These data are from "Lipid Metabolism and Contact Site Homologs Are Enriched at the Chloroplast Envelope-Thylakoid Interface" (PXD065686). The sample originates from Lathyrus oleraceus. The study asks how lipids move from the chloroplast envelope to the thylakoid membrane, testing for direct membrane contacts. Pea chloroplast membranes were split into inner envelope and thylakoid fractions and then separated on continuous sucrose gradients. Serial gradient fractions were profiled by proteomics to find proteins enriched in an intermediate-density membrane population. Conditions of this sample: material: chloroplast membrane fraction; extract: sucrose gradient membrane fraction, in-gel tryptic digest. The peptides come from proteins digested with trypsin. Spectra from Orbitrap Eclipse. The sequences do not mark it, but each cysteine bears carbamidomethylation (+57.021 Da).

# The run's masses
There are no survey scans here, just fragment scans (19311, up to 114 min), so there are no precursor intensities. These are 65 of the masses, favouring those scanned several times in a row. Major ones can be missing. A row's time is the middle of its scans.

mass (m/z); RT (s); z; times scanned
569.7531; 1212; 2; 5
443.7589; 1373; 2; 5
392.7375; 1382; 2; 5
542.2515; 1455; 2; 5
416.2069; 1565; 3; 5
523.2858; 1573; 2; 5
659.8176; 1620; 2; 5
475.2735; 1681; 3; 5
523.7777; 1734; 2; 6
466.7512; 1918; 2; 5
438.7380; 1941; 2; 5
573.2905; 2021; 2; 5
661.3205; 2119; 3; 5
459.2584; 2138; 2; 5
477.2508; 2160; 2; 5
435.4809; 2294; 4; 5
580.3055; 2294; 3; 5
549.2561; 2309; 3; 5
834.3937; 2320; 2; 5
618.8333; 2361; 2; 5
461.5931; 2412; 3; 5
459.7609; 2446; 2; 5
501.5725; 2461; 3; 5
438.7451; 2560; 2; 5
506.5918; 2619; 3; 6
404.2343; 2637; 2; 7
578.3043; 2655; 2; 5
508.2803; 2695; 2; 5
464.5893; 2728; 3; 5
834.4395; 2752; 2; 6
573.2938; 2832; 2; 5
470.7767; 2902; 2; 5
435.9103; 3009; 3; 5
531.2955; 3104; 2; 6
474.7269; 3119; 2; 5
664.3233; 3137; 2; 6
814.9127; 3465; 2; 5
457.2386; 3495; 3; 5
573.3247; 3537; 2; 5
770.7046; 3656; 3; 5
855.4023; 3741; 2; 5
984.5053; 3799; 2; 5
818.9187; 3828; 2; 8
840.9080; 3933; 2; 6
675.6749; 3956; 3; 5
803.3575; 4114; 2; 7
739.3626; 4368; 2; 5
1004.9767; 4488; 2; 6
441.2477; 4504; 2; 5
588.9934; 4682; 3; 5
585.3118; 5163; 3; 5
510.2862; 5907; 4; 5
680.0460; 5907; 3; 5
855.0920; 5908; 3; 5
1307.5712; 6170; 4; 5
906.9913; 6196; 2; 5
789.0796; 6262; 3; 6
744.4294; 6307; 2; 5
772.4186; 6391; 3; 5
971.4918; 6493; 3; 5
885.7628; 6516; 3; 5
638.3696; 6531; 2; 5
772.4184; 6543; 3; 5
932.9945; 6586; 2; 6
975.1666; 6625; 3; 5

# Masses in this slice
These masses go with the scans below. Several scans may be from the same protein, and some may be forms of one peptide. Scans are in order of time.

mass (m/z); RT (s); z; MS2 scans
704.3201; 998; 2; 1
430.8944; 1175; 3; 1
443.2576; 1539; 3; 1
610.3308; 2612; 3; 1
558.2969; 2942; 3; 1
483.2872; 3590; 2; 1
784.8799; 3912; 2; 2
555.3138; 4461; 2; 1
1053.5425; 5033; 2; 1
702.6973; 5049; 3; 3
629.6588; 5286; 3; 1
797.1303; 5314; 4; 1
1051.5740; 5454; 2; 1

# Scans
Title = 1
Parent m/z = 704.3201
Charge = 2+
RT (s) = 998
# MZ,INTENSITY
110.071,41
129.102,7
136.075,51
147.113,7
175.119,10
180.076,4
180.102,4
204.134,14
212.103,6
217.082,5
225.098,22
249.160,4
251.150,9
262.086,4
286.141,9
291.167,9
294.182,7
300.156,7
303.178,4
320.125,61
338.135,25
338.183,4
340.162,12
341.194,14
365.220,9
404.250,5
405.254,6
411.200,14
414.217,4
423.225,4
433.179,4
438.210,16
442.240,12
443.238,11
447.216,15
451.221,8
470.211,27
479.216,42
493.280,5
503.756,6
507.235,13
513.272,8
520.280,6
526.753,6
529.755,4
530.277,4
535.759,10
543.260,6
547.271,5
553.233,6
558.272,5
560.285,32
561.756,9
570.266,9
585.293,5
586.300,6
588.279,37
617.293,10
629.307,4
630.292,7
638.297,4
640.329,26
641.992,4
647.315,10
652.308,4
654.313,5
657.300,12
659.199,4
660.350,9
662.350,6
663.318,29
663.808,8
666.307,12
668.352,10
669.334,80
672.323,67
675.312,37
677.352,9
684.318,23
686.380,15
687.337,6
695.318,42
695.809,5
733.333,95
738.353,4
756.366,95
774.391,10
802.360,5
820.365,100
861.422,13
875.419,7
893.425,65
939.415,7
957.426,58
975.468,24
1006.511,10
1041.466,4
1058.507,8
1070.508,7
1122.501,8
Proposed sequence: SSYLHSPEGM[+15.9949]QR
Est. probability: 99%
Next best: none in contention
Source protein: Mitochondrial adenine nucleotide transporter BTL3 (KIW84_054018, A0A9D4WUH5)
Fragment assignments: y7 (820.37), y7-CH4SO (756.37), y6 (733.33), y6-CH4SO (669.33), precursor-CH4SO 2+ (672.32), y8-CH4SO (893.43), b3-H2O (320.13), y8 (957.43), immonium Y (136.08), precursor-H2O 2+ (695.32), y8 2+ (479.22), immonium H (110.07), b6 (675.31), b5 (588.28), a5 (560.29), y8-H2O 2+ (470.21), b3 (338.14), internal HS (225.10), y8-CH4SO 2+ (447.22), y4 (507.24), b6-H2O (657.30), y4-CH4SO (443.24), y1 (175.12), y9 2+ (535.76), y9-CH4SO (1006.51), a6 (647.32), y10 2+ (617.29), b5-H2O (570.27), internal LH (251.15), b4 (451.22), y9 (1070.51), y8-H2O (939.42), y9-H2O 2+ (526.75), b10 2+ (553.23), y9-CH4SO 2+ (503.76), precursor-NH3 2+ (695.81), y10-CH4SO 2+ (585.29), y7-H2O (802.36), internal LHS (338.18), b10-CH4SO (1041.47), internal YLH (414.22), a4 (423.23), y2 (303.18)

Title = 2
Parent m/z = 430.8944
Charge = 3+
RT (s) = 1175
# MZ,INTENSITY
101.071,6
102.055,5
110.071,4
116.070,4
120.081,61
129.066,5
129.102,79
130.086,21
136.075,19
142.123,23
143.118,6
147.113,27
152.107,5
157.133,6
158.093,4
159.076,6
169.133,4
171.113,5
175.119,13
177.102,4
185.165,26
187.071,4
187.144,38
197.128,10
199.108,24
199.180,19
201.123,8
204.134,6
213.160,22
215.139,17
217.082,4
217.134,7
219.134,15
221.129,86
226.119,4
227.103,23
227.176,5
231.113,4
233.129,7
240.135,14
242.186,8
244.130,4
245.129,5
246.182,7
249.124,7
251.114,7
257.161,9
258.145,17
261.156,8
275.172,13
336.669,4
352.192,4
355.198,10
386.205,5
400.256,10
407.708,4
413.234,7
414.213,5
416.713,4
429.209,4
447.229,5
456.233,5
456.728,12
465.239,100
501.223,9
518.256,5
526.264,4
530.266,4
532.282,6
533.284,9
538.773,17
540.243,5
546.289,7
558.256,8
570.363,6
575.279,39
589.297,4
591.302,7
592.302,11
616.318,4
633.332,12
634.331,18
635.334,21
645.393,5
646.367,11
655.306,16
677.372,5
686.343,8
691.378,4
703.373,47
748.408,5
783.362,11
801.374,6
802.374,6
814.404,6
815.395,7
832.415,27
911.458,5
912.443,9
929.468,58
Proposed sequence: ITFPEKGNEQK
Est. probability: 99%
Next best: none in contention
Source protein: J domain-containing protein (KIW84_076706, A0A9D5A1I4)
Fragment assignments: y8 2+ (465.24), internal TF-CO (221.13), y1-H2O (129.10), immonium F (120.08), y8 (929.47), y6 (703.37), y5 (575.28), a2 (187.14), y7 (832.42), y1 (147.11), internal PE-CO (199.11), internal PE (227.10), y1-NH3 (130.09), b2 (215.14), y9 2+ (538.77), y2-NH3 (258.15), internal PEKGNE (655.31), y2 (275.17), y8-NH3 2+ (456.73), b2-H2O (197.13), internal PEK (355.20), y8-NH3 (912.44), y2-H2O (257.16), y5-NH3 (558.26), y6-NH3 (686.34), internal FP-CO (217.13), internal TF (249.12), y7-NH3 (815.40), y7-H2O (814.40), immonium Q (101.07), y3-H2O (386.21), internal FP (245.13), y8-H2O 2+ (456.23), y4 (518.26), y8-H2O (911.46), immonium E (102.06), internal EKGN (429.21), y7-H2O 2+ (407.71), y10 2+ (589.30), y7 2+ (416.71), y6 2+ (352.19), internal PEKGN (526.26), internal TF-H2O (231.11)

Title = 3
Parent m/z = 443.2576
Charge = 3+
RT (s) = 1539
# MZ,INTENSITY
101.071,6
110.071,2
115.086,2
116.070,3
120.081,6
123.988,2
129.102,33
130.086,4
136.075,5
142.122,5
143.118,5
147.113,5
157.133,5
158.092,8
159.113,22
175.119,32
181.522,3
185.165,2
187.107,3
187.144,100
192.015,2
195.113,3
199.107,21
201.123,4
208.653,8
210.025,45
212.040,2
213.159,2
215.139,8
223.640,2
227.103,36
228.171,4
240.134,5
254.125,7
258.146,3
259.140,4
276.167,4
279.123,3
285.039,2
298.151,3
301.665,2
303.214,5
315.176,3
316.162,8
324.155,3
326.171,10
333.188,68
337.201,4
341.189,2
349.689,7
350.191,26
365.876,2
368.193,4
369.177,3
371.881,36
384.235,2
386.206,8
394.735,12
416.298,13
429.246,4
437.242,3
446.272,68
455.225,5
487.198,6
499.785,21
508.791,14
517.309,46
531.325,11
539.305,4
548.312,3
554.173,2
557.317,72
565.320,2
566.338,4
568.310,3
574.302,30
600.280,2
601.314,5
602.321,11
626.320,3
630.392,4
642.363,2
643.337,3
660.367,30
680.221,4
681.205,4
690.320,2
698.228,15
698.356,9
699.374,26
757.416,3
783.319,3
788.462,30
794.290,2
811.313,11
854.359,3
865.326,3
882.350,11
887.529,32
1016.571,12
Proposed sequence: TIPEVKEDLKR
Est. probability: 99%
Next best: none in contention
Source protein: Uncharacterized protein (KIW84_070403, A0A9D4VHR2)
Fragment assignments: a2 (187.14), y9 2+ (557.32), y9 3+ (371.88), y1 (175.12), y7 (887.53), y5 (660.37), y6 (788.46), y8-H2O 2+ (499.79), y8 2+ (508.79), y3 (416.30), y6 2+ (394.74), y8 (1016.57), y4 (531.33), internal PEV (326.17), b2 (215.14), y1-NH3 (158.09), y3 2+ (208.65), y2 (303.21), y5-NH3 (643.34), y9-H2O 2+ (548.31), y5-H2O (642.36)

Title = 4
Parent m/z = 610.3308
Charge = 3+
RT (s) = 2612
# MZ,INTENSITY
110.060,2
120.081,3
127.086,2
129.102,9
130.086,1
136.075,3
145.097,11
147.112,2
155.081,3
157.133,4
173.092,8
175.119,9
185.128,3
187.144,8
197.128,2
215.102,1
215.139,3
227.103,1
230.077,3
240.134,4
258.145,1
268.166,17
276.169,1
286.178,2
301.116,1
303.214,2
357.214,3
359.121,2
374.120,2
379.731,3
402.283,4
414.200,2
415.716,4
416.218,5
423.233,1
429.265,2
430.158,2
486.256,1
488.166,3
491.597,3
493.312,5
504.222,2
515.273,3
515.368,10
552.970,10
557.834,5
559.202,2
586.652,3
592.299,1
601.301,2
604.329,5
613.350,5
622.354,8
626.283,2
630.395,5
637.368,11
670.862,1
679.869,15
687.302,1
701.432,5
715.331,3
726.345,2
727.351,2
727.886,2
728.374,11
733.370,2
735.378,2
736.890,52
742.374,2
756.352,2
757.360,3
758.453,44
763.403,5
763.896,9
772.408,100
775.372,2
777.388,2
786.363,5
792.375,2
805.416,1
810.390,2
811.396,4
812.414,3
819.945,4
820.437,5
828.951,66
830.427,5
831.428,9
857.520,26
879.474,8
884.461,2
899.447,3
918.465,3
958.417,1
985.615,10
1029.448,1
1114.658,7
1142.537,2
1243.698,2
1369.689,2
Proposed sequence: ATLANDEEKVGADIVKR
Est. probability: 99%
Next best: none in contention
Source protein: a variant or close relative of RuBisCO large subunit-binding protein subunit beta, chloroplastic (P08927)
Fragment assignments: y14 2+ (772.41), y15 2+ (828.95), y13 2+ (736.89), y7 (758.45), y8 (857.52), b3-H2O (268.17), y12 2+ (679.87), y13-NH3 2+ (728.37), a2 (145.10), y15 3+ (552.97), y4 (515.37), y9 (985.62), b15 2+ (763.90), y1 (175.12), internal TL-CO (187.14), y11 2+ (622.35), b2 (173.09), y16 2+ (879.47), y10 (1114.66), y5 (630.40), precursor-H2O 3+ (604.33), y11-H2O 2+ (613.35), y14-H2O 2+ (763.40), y10 2+ (557.83), y6 (701.43), y9 2+ (493.31), y15-NH3 2+ (820.44), internal LA-CO (157.13), y15-H2O 2+ (819.95), y3 (402.28), internal EK-H2O (240.13), y14 3+ (515.27), y16 3+ (586.65), b7 (715.33), internal TL (215.14), y7 2+ (379.73), internal ND (230.08), b2-H2O (155.08), internal NDEE (488.17), b4 (357.21), internal LA (185.13), y11 (1243.70), y2 (303.21), b3 (286.18), internal LAND (414.20), y13-H2O 2+ (727.89), internal NDE (359.12), internal DEE (374.12), internal TL-H2O (197.13), y8 2+ (429.27), internal ANDE (430.16), internal AND (301.12), internal EEKV (486.26), y12-H2O 2+ (670.86), internal EK (258.15)

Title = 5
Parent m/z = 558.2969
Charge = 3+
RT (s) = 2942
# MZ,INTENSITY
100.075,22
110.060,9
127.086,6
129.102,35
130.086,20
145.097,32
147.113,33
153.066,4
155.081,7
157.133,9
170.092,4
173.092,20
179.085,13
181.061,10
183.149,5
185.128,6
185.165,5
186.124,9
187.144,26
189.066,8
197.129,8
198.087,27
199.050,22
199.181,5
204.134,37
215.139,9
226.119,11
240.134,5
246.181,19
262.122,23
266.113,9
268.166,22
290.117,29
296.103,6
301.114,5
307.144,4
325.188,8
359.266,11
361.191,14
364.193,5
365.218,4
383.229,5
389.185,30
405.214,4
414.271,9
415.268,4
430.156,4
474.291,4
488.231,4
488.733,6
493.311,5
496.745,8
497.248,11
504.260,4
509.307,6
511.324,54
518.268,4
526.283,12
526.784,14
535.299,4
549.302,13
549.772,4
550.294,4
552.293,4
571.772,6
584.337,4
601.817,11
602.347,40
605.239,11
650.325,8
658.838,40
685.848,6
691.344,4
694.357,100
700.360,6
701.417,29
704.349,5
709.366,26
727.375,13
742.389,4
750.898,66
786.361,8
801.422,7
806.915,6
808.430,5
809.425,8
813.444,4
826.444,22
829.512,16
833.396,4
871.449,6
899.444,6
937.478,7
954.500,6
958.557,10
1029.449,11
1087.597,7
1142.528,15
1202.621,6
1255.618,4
Against scan 4, this peptide measures about 156.10 Da lighter. The peaks in common include scan 4's b2. Moved by the same mass: that scan's y2 to 147.11 (y1 here), y3 to 246.18 (y2 here), y4 to 359.27 (y3 here), y5 to 474.29 (y4 here), y7 to 602.35 (y6 here).
Proposed sequence: ATLANDEEKVGADIVK
Est. probability: 99%
Next best: none in contention
Source protein: a variant or close relative of RuBisCO large subunit-binding protein subunit beta, chloroplastic (P08927)
Fragment assignments: y13 2+ (694.36), y14 2+ (750.90), y6 (602.35), y12 2+ (658.84), y1-H2O (129.10), y1 (147.11), a2 (145.10), y7 (701.42), internal TL-CO (187.14), b3-H2O (268.17), b2 (173.09), y1-NH3 (130.09), y2 (246.18), y8 (829.51), y3 (359.27), y11 2+ (601.82), y9 (958.56), internal TL (215.14), internal LA-CO (157.13), internal TL-H2O (197.13), y12-NH3 2+ (650.33), y10 (1087.60), y15 2+ (801.42), b2-H2O (155.08), internal LA (185.13), y11 (1202.62), y13-NH3 2+ (685.85), internal AND (301.11), y4 (474.29), y14-NH3 2+ (742.39), y10-H2O 2+ (535.30), y6-H2O (584.34), precursor-H2O 3+ (552.29), internal ANDE (430.16)

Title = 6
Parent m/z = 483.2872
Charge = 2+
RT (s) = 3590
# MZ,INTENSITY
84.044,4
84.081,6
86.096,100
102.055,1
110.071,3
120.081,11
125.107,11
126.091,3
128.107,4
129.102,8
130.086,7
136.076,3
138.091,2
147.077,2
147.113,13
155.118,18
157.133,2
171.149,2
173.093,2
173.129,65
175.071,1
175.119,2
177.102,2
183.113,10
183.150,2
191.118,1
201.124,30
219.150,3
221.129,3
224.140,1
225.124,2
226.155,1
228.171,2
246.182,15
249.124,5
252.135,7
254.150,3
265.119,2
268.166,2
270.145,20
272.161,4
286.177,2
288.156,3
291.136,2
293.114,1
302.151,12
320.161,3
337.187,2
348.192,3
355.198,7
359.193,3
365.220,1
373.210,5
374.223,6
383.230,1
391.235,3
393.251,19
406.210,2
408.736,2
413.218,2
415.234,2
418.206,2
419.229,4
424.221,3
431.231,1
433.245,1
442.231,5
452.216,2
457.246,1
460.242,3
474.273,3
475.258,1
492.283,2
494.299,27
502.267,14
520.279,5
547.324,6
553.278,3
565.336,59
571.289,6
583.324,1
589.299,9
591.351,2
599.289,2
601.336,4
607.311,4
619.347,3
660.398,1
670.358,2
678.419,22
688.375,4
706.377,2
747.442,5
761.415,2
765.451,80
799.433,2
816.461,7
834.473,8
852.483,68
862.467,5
Proposed sequence: LSSLATFVK
Est. probability: 99%
Next best: none in contention
Source protein: Mitochondrial adenine nucleotide transporter BTL3 (KIW84_054018, A0A9D4WUH5)
Fragment assignments: immonium L/I (86.10), y7 (765.45), y8 (852.48), a2 (173.13), y5 (565.34), b2 (201.12), y4 (494.30), y6 (678.42), b3-H2O (270.15), y3 (393.25), y2 (246.18), y1 (147.11), internal ATF-H2O (302.15), immonium F (120.08), b2-H2O (183.11), y8-H2O (834.47), y1-H2O (129.10), y1-NH3 (130.09), y5-H2O (547.32), y7-H2O 2+ (374.22), immonium K-NH3 (84.08), y7-H2O (747.44), internal SLAT (373.21), internal TF (249.12), internal ATFV (419.23), internal SLA (272.16), internal ATF (320.16), internal SLA-H2O (254.15), internal TF-CO (221.13), internal SSLA (359.19), b3 (288.16), internal TFV (348.19), internal AT (173.09), y2-H2O (228.17), internal LAT-H2O (268.17), internal LAT (286.18), internal SS-CO (147.08), y7 2+ (383.23), internal SS (175.07), internal LATF (433.25)

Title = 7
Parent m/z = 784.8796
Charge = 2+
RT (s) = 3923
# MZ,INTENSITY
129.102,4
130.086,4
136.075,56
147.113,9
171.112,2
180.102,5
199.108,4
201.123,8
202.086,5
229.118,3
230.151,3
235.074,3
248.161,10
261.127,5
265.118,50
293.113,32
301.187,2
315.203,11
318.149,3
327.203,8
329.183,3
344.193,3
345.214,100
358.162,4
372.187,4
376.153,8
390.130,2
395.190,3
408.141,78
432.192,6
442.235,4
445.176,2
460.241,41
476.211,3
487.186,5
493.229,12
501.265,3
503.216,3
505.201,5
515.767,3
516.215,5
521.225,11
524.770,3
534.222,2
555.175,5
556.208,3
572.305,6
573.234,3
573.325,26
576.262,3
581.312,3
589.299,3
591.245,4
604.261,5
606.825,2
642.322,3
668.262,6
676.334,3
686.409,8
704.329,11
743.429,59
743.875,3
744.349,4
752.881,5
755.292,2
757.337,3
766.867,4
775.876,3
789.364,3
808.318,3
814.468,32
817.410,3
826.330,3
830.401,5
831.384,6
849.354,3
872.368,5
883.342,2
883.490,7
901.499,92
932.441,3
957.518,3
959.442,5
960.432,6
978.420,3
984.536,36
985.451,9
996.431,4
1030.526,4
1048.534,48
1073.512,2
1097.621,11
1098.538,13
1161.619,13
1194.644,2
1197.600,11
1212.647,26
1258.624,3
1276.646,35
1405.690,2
Proposed sequence: YEDLM[+15.9949]SAGIIDPTK
Est. probability: 99%
Next best: none in contention
Source protein: a variant or close relative of RuBisCO large subunit-binding protein subunit beta, chloroplastic (P08927)
Fragment assignments: y3 (345.21), y9 (901.50), b3 (408.14), y7 (743.43), immonium Y (136.08), a2 (265.12), y10 (1048.53), y4 (460.24), y10-CH4SO (984.54), y12 (1276.65), b2 (293.11), y8 (814.47), y5 (573.33), y12-CH4SO (1212.65), y11 (1161.62), a4 (493.23), b4 (521.23), y11-CH4SO (1097.62), y2 (248.16), y1 (147.11), internal DLM[+15.9949] (376.15), internal DL-CO (201.12), y6 (686.41), y3-H2O (327.20), y9-H2O (883.49), b5 (668.26), y11-H2O 2+ (572.31), internal LM[+15.9949] (261.13), b5-CH4SO (604.26), precursor-CH4SO 2+ (752.88), y1-NH3 (130.09), y10-H2O (1030.53), b9 (996.43), y4-H2O (442.24), internal PT (199.11), y1-H2O (129.10), internal EDL (358.16), y10 2+ (524.77), b7 (826.33), internal SAGI (329.18), precursor-H2O 2+ (775.88), internal DL (229.12), internal M[+15.9949]S (235.07), b4-H2O (503.22), y10-H2O 2+ (515.77), b9-CH4SO (932.44), y2-H2O (230.15), b9-H2O (978.42), b7-H2O (808.32), y11 2+ (581.31), y13 (1405.69), internal GI (171.11), b3-H2O (390.13), b8 (883.34), b6 (755.29)

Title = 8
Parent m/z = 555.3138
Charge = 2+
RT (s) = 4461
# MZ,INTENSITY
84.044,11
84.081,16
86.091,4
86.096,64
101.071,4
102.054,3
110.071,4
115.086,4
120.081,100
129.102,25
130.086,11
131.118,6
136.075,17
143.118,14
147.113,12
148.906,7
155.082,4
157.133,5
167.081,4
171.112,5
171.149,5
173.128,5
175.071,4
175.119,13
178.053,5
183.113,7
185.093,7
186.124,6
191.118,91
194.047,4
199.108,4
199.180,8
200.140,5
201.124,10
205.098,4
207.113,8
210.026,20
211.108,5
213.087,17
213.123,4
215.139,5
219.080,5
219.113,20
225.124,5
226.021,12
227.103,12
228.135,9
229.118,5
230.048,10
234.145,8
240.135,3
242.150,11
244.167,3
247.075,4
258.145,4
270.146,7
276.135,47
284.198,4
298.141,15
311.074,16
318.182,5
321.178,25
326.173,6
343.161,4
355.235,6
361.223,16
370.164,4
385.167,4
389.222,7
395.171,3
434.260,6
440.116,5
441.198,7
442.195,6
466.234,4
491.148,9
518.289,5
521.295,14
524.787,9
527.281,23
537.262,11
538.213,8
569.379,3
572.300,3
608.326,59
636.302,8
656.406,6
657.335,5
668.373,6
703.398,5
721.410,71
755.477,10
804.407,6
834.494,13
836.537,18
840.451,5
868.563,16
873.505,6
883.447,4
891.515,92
Proposed sequence: AFGLLSSISSK
Est. probability: 99%
Next best: none in contention
Source protein: Pentatricopeptide repeat-containing protein (KIW84_063867, A0A9D4WAZ6)
Fragment assignments: immonium F (120.08), y9 (891.52), a2 (191.12), y7 (721.41), immonium L/I (86.10), y6 (608.33), b3 (276.14), y1-H2O (129.10), y3 (321.18), b2 (219.11), a4 (361.22), immonium K-NH3 (84.08), internal GL-CO (143.12), y5 (521.30), y8 (834.49), y1 (147.11), y1-NH3 (130.09), internal LS (201.12), y2 (234.15), b4 (389.22), internal LS-H2O (183.11), y9-H2O (873.51), y4 (434.26), internal GL (171.11), internal FGL (318.18), y7-H2O (703.40), internal LS-CO (173.13), internal FG (205.10), internal GLL (284.20), internal SS (175.07)

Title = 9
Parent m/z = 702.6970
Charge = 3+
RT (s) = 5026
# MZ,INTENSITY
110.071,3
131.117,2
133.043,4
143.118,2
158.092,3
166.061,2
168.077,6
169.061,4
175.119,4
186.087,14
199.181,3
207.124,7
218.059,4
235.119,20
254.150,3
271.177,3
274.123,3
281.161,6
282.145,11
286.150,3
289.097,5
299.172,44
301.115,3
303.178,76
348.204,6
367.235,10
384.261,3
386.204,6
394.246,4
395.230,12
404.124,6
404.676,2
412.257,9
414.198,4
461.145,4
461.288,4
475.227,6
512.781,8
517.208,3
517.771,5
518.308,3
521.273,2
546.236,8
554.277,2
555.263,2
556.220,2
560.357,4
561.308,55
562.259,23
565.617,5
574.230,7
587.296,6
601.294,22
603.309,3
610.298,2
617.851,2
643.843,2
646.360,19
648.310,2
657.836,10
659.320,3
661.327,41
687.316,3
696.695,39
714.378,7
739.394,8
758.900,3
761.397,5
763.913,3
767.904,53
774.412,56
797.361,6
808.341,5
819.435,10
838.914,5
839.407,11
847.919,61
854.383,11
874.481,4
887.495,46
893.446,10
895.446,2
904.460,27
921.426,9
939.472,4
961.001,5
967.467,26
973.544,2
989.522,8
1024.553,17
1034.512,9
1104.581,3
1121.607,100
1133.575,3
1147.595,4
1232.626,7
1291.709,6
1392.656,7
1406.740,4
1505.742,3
Proposed sequence: QGLLCGADGLPHLIVSGDQR
Est. probability: 99%
Next best: none in contention
Source protein: Photosystem I reaction center subunit III (KIW84_014646, A0A9D5BNZ7)
Fragment assignments: y10 (1121.61), y2 (303.18), y16 2+ (847.92), y7 (774.41), y10 2+ (561.31), y15 2+ (767.90), y8 (887.50), b3 (299.17), y6 (661.33), precursor-H2O 3+ (696.70), y17 2+ (904.46), b10-H2O (967.47), y5 (562.26), b12-H2O 2+ (601.29), internal PH (235.12), y12 2+ (646.36), y9 (1024.55), b2 (186.09), b4-NH3 (395.23), b3-NH3 (282.15), b9-H2O (854.38), y16-NH3 2+ (839.41), b13-H2O 2+ (657.84), b18-H2O 2+ (893.45), b4 (412.26), y9 2+ (512.78), y19 2+ (989.52), y14 2+ (739.39), internal PH-CO (207.12), b14-H2O 2+ (714.38), internal CGAD (404.12), b8-H2O (797.36), internal LPH (348.20), y4 (475.23), b2-H2O (168.08), b3-H2O (281.16), y12 (1291.71), y16-H2O 2+ (838.91), internal CGA (289.10), y18 2+ (961.00), b2-NH3 (169.06), b4-H2O (394.25), internal LPHL (461.29), internal PHLIV (560.36), immonium C(cam) (133.04), y13 (1406.74), y1 (175.12), internal CG (218.06), b15-H2O 2+ (763.91), a3 (271.18), immonium H (110.07), y2-NH3 (286.15), y10-NH3 (1104.58), a2 (158.09), y17 3+ (603.31), internal LC (274.12), y15-H2O 2+ (758.90), internal GDQ (301.12), a4 (384.26), b5-NH3 (555.26), y11 2+ (617.85), b12 2+ (610.30), b5-H2O (554.28)

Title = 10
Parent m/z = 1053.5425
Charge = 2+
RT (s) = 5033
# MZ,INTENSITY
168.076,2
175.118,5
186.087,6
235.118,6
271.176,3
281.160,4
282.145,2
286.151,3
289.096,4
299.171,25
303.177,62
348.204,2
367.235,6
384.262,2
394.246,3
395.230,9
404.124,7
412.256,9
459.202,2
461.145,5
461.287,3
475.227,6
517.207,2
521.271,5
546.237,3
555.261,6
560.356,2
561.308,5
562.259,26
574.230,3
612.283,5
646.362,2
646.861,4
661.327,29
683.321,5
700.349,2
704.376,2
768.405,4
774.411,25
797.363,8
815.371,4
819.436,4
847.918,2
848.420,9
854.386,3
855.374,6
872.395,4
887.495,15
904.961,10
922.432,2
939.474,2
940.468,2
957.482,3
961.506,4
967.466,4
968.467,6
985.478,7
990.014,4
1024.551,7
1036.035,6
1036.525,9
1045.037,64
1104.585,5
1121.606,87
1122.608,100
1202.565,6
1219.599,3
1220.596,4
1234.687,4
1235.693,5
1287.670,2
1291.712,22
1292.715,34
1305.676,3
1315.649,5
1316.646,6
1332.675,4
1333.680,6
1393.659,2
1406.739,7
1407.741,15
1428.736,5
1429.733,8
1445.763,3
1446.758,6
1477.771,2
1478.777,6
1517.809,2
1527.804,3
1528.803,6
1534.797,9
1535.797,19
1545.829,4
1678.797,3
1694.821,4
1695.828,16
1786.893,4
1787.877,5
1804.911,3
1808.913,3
The same neutral mass as scan 9, at another charge and at about the same time. Shared peaks include scan 9's y8, y9, y10, y10 2+, y12, y12 2+, y13 and y16 2+.
Proposed sequence: QGLLCGADGLPHLIVSGDQR
Est. probability: 99%
Next best: none in contention
Source protein: Photosystem I reaction center subunit III (KIW84_014646, A0A9D5BNZ7)
Fragment assignments: y10 iso1 (1122.61), y10 (1121.61), precursor-NH3 2+ (1045.04), y2 (303.18), y12 iso1 (1292.72), y6 (661.33), y5 (562.26), y7 (774.41), b3 (299.17), y12 (1291.71), y8 (887.50), b4-NH3 (395.23), b4 (412.26), y15 (1534.80), b8-H2O (797.36), b14-NH3 iso1 (1429.73), y9 (1024.55), y13 (1406.74), internal CGAD (404.12), b10 (985.48), b5-NH3 (555.26), b2 (186.09), y4 (475.23), b9-NH3 (855.37), internal PH (235.12), b13-NH3 iso1 (1316.65), b12-NH3 (1202.57), b6-NH3 (612.28), y10 2+ (561.31), y10-NH3 (1104.59), b13-NH3 (1315.65), b14-NH3 (1428.74), y11 iso1 (1235.69), y1 (175.12), b7-NH3 (683.32), y16 (1694.82), b10-H2O (967.47), b8 (815.37), internal CGA (289.10), b12 iso1 (1220.60), b3-H2O (281.16), b9 (872.40), b18-NH3 (1786.89), y11 (1234.69), b13 (1332.68), y12 2+ iso1 (646.86), y2-NH3 (286.15), b19-H2O 2+ (957.48), b4-H2O (394.25), b15-NH3 (1527.80), b12 (1219.60), b14 (1445.76), internal LPHL (461.29), b9-H2O (854.39), a3 (271.18), internal LPH (348.20), y12 2+ (646.36), b3-NH3 (282.15), y16 2+ (847.92), y14 (1477.77), b7 (700.35), b2-H2O (168.08), internal PHLIV (560.36), a4 (384.26)

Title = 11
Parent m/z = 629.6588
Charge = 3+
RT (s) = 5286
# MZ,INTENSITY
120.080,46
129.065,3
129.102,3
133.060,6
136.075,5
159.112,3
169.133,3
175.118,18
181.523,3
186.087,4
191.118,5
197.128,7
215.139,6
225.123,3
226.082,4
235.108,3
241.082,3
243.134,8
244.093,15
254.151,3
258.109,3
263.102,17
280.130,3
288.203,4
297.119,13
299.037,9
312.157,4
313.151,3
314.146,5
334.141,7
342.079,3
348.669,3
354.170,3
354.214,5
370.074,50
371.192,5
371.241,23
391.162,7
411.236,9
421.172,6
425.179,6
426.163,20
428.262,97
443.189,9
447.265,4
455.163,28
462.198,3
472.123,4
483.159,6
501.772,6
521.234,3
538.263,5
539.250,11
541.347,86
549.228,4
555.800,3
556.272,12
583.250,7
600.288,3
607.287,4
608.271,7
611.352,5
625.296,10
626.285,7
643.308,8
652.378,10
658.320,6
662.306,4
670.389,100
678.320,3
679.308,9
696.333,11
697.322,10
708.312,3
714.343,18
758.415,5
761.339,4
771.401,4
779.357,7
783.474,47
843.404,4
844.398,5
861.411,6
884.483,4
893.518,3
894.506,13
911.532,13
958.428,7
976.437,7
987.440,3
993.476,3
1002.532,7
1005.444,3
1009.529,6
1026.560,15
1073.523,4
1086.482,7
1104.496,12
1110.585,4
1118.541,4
Proposed sequence: QGQELSAFDQLELGPVR
Est. probability: 99%
Next best: none in contention
Source protein: Mitochondrial adenine nucleotide transporter BTL3 (KIW84_054018, A0A9D4WUH5)
Fragment assignments: y6 (670.39), y4 (428.26), y5 (541.35), y7 (783.47), immonium F (120.08), y3 (371.24), b4-NH3 (426.16), b7 (714.34), y1 (175.12), internal FD (263.10), y9 (1026.56), internal DQ (244.09), y8 (911.53), b3-NH3 (297.12), y8-NH3 (894.51), b10 (1104.50), b5 (556.27), b7-H2O (696.33), b5-NH3 (539.25), b7-NH3 (697.32), b6-H2O (625.30), y6-H2O (652.38), y4-NH3 (411.24), b4 (443.19), internal EL (243.13), b6 (643.31), internal FDQ (391.16), internal AFD (334.14), b9 (976.44), internal PV (197.13), b10-H2O (1086.48), b9-H2O (958.43), b6-NH3 (626.29), b8 (861.41), internal SAFD (421.17), internal EL-CO (215.14), b4-H2O (425.18), y9-NH3 (1009.53), b5-H2O (538.26), y3-NH3 (354.21), b3 (314.15), internal QEL (371.19), b8-H2O (843.40), b2 (186.09), y8-H2O 2+ (447.27), internal PV-CO (169.13), internal QE (258.11), internal AFDQ (462.20), internal EL-H2O (225.12), internal GPV (254.15), internal FD-CO (235.11), y8-H2O (893.52)

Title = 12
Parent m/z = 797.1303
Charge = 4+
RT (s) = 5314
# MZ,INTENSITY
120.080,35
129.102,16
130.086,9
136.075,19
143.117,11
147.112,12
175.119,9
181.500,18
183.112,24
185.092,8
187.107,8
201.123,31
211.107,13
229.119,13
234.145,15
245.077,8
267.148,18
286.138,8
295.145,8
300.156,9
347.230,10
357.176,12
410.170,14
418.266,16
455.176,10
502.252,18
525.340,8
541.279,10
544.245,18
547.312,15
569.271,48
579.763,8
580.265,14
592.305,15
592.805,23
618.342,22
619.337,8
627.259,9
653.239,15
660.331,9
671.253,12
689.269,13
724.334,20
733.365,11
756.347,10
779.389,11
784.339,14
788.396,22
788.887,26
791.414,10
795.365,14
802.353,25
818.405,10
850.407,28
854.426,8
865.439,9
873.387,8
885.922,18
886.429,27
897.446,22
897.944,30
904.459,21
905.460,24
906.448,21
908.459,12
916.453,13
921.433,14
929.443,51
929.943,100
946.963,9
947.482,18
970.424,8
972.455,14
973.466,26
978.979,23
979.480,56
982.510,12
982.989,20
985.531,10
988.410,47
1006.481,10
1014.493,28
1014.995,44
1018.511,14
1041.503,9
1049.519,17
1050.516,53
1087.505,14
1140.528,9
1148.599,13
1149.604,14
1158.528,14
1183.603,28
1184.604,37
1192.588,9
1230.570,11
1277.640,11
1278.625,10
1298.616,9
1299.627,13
Proposed sequence: EVEDSELADVAAVSAGNNHEVGNM[+15.9949]IAEALSK
Est. probability: 99%
Next best: none in contention
Source protein: RuBisCO large subunit-binding protein subunit beta, chloroplastic (P08927)
Fragment assignments: y18 2+ iso1 (929.94), y18 2+ (929.44), b9 (988.41), y20 2+ iso1 (1015.00), a2 (201.12), y18-CH4SO 2+ iso1 (897.94), y20 2+ (1014.49), y16 2+ (850.41), y17 2+ iso1 (886.43), b7 (802.35), y19 2+ (978.98), y6 (618.34), y18-CH4SO 2+ (897.45), y17 2+ (885.92), y10 (1049.52), y1-H2O (129.10), y4 (418.27), y2 (234.15), y5 (547.31), y11 iso1 (1149.60), b11 (1158.53), b7-H2O (784.34), b2 (229.12), b6 (689.27), y11 (1148.60), b2-H2O (211.11), b6-H2O (671.25), internal ADVA (357.18), y1 (147.11), y22 3+ (733.37), y12 (1277.64), y3 (347.23), b4-H2O (455.18), y10-CH4SO (985.53), y16-CH4SO 2+ (818.41), internal LAD (300.16), y21-NH3 2+ (1041.50), y24 2+ (1192.59), y1-NH3 (130.09), internal ADV (286.14), b8 (873.39)

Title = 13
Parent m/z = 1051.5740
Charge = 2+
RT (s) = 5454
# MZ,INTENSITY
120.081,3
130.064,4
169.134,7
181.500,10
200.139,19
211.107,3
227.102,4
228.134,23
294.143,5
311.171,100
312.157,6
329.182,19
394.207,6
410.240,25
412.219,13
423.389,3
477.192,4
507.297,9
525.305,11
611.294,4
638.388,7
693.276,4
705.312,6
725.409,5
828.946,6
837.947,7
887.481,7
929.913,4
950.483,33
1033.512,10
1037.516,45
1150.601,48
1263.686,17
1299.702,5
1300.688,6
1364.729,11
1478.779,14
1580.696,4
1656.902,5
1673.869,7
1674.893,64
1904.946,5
Proposed sequence: NLTVPVNTIISPSYEEVVK
Est. probability: 99%
Next best: none in contention
Source protein: J domain-containing protein (KIW84_076706, A0A9D5A1I4)
Fragment assignments: b3-H2O (311.17), y15 (1674.89), y10 (1150.60), y9 (1037.52), y8 (950.48), b4-H2O (410.24), b2 (228.13), b3 (329.18), a2 (200.14), y11 (1263.69), y13 (1478.78), internal PVNT (412.22), b5 (525.31), y12 (1364.73), b5-H2O (507.30), y16 2+ (887.48), y15 2+ (837.95), internal PVNTII (638.39), internal PSYEEV (705.31), b3-NH3 (312.16), y15-H2O 2+ (828.95), b2-NH3 (211.11)

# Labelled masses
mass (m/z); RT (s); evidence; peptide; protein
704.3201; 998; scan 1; SSYLHSPEGM[+15.9949]QR; Mitochondrial adenine nucleotide transporter BTL3 (A0A9D4WUH5)
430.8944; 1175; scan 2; ITFPEKGNEQK; J domain-containing protein (A0A9D5A1I4)
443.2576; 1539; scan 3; TIPEVKEDLKR; Uncharacterized protein (A0A9D4VHR2)
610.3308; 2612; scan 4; ATLANDEEKVGADIVKR; a variant or close relative of RuBisCO large subunit-binding protein subunit beta, chloroplastic (P08927)
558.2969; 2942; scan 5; ATLANDEEKVGADIVK; a variant or close relative of RuBisCO large subunit-binding protein subunit beta, chloroplastic (P08927)
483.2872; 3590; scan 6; LSSLATFVK; Mitochondrial adenine nucleotide transporter BTL3 (A0A9D4WUH5)
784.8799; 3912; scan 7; YEDLM[+15.9949]SAGIIDPTK; a variant or close relative of RuBisCO large subunit-binding protein subunit beta, chloroplastic (P08927)
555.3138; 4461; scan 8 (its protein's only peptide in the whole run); AFGLLSSISSK; Pentatricopeptide repeat-containing protein (A0A9D4WAZ6) (rests on one peptide)
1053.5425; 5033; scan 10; QGLLCGADGLPHLIVSGDQR; Photosystem I reaction center subunit III (A0A9D5BNZ7)
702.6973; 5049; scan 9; QGLLCGADGLPHLIVSGDQR; Photosystem I reaction center subunit III (A0A9D5BNZ7)
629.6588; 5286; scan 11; QGQELSAFDQLELGPVR; Mitochondrial adenine nucleotide transporter BTL3 (A0A9D4WUH5)
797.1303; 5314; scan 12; EVEDSELADVAAVSAGNNHEVGNM[+15.9949]IAEALSK; RuBisCO large subunit-binding protein subunit beta, chloroplastic (P08927)
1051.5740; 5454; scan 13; NLTVPVNTIISPSYEEVVK; J domain-containing protein (A0A9D5A1I4)

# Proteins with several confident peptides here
- Scans 1, 6 and 11: 3 peptides of Mitochondrial adenine nucleotide transporter BTL3 (KIW84_054018, A0A9D4WUH5). These scans cover residues 305-316, 323-339 and 374-382 of its 424 residues.
- Scans 2 and 13: 2 peptides of J domain-containing protein (KIW84_076706, A0A9D5A1I4). These scans cover residues 221-231 and 283-301 of its 342 residues.
- Scans 4, 5, 7 and 12: 4 peptides of RuBisCO large subunit-binding protein subunit beta, chloroplastic (P08927) or of its close relatives.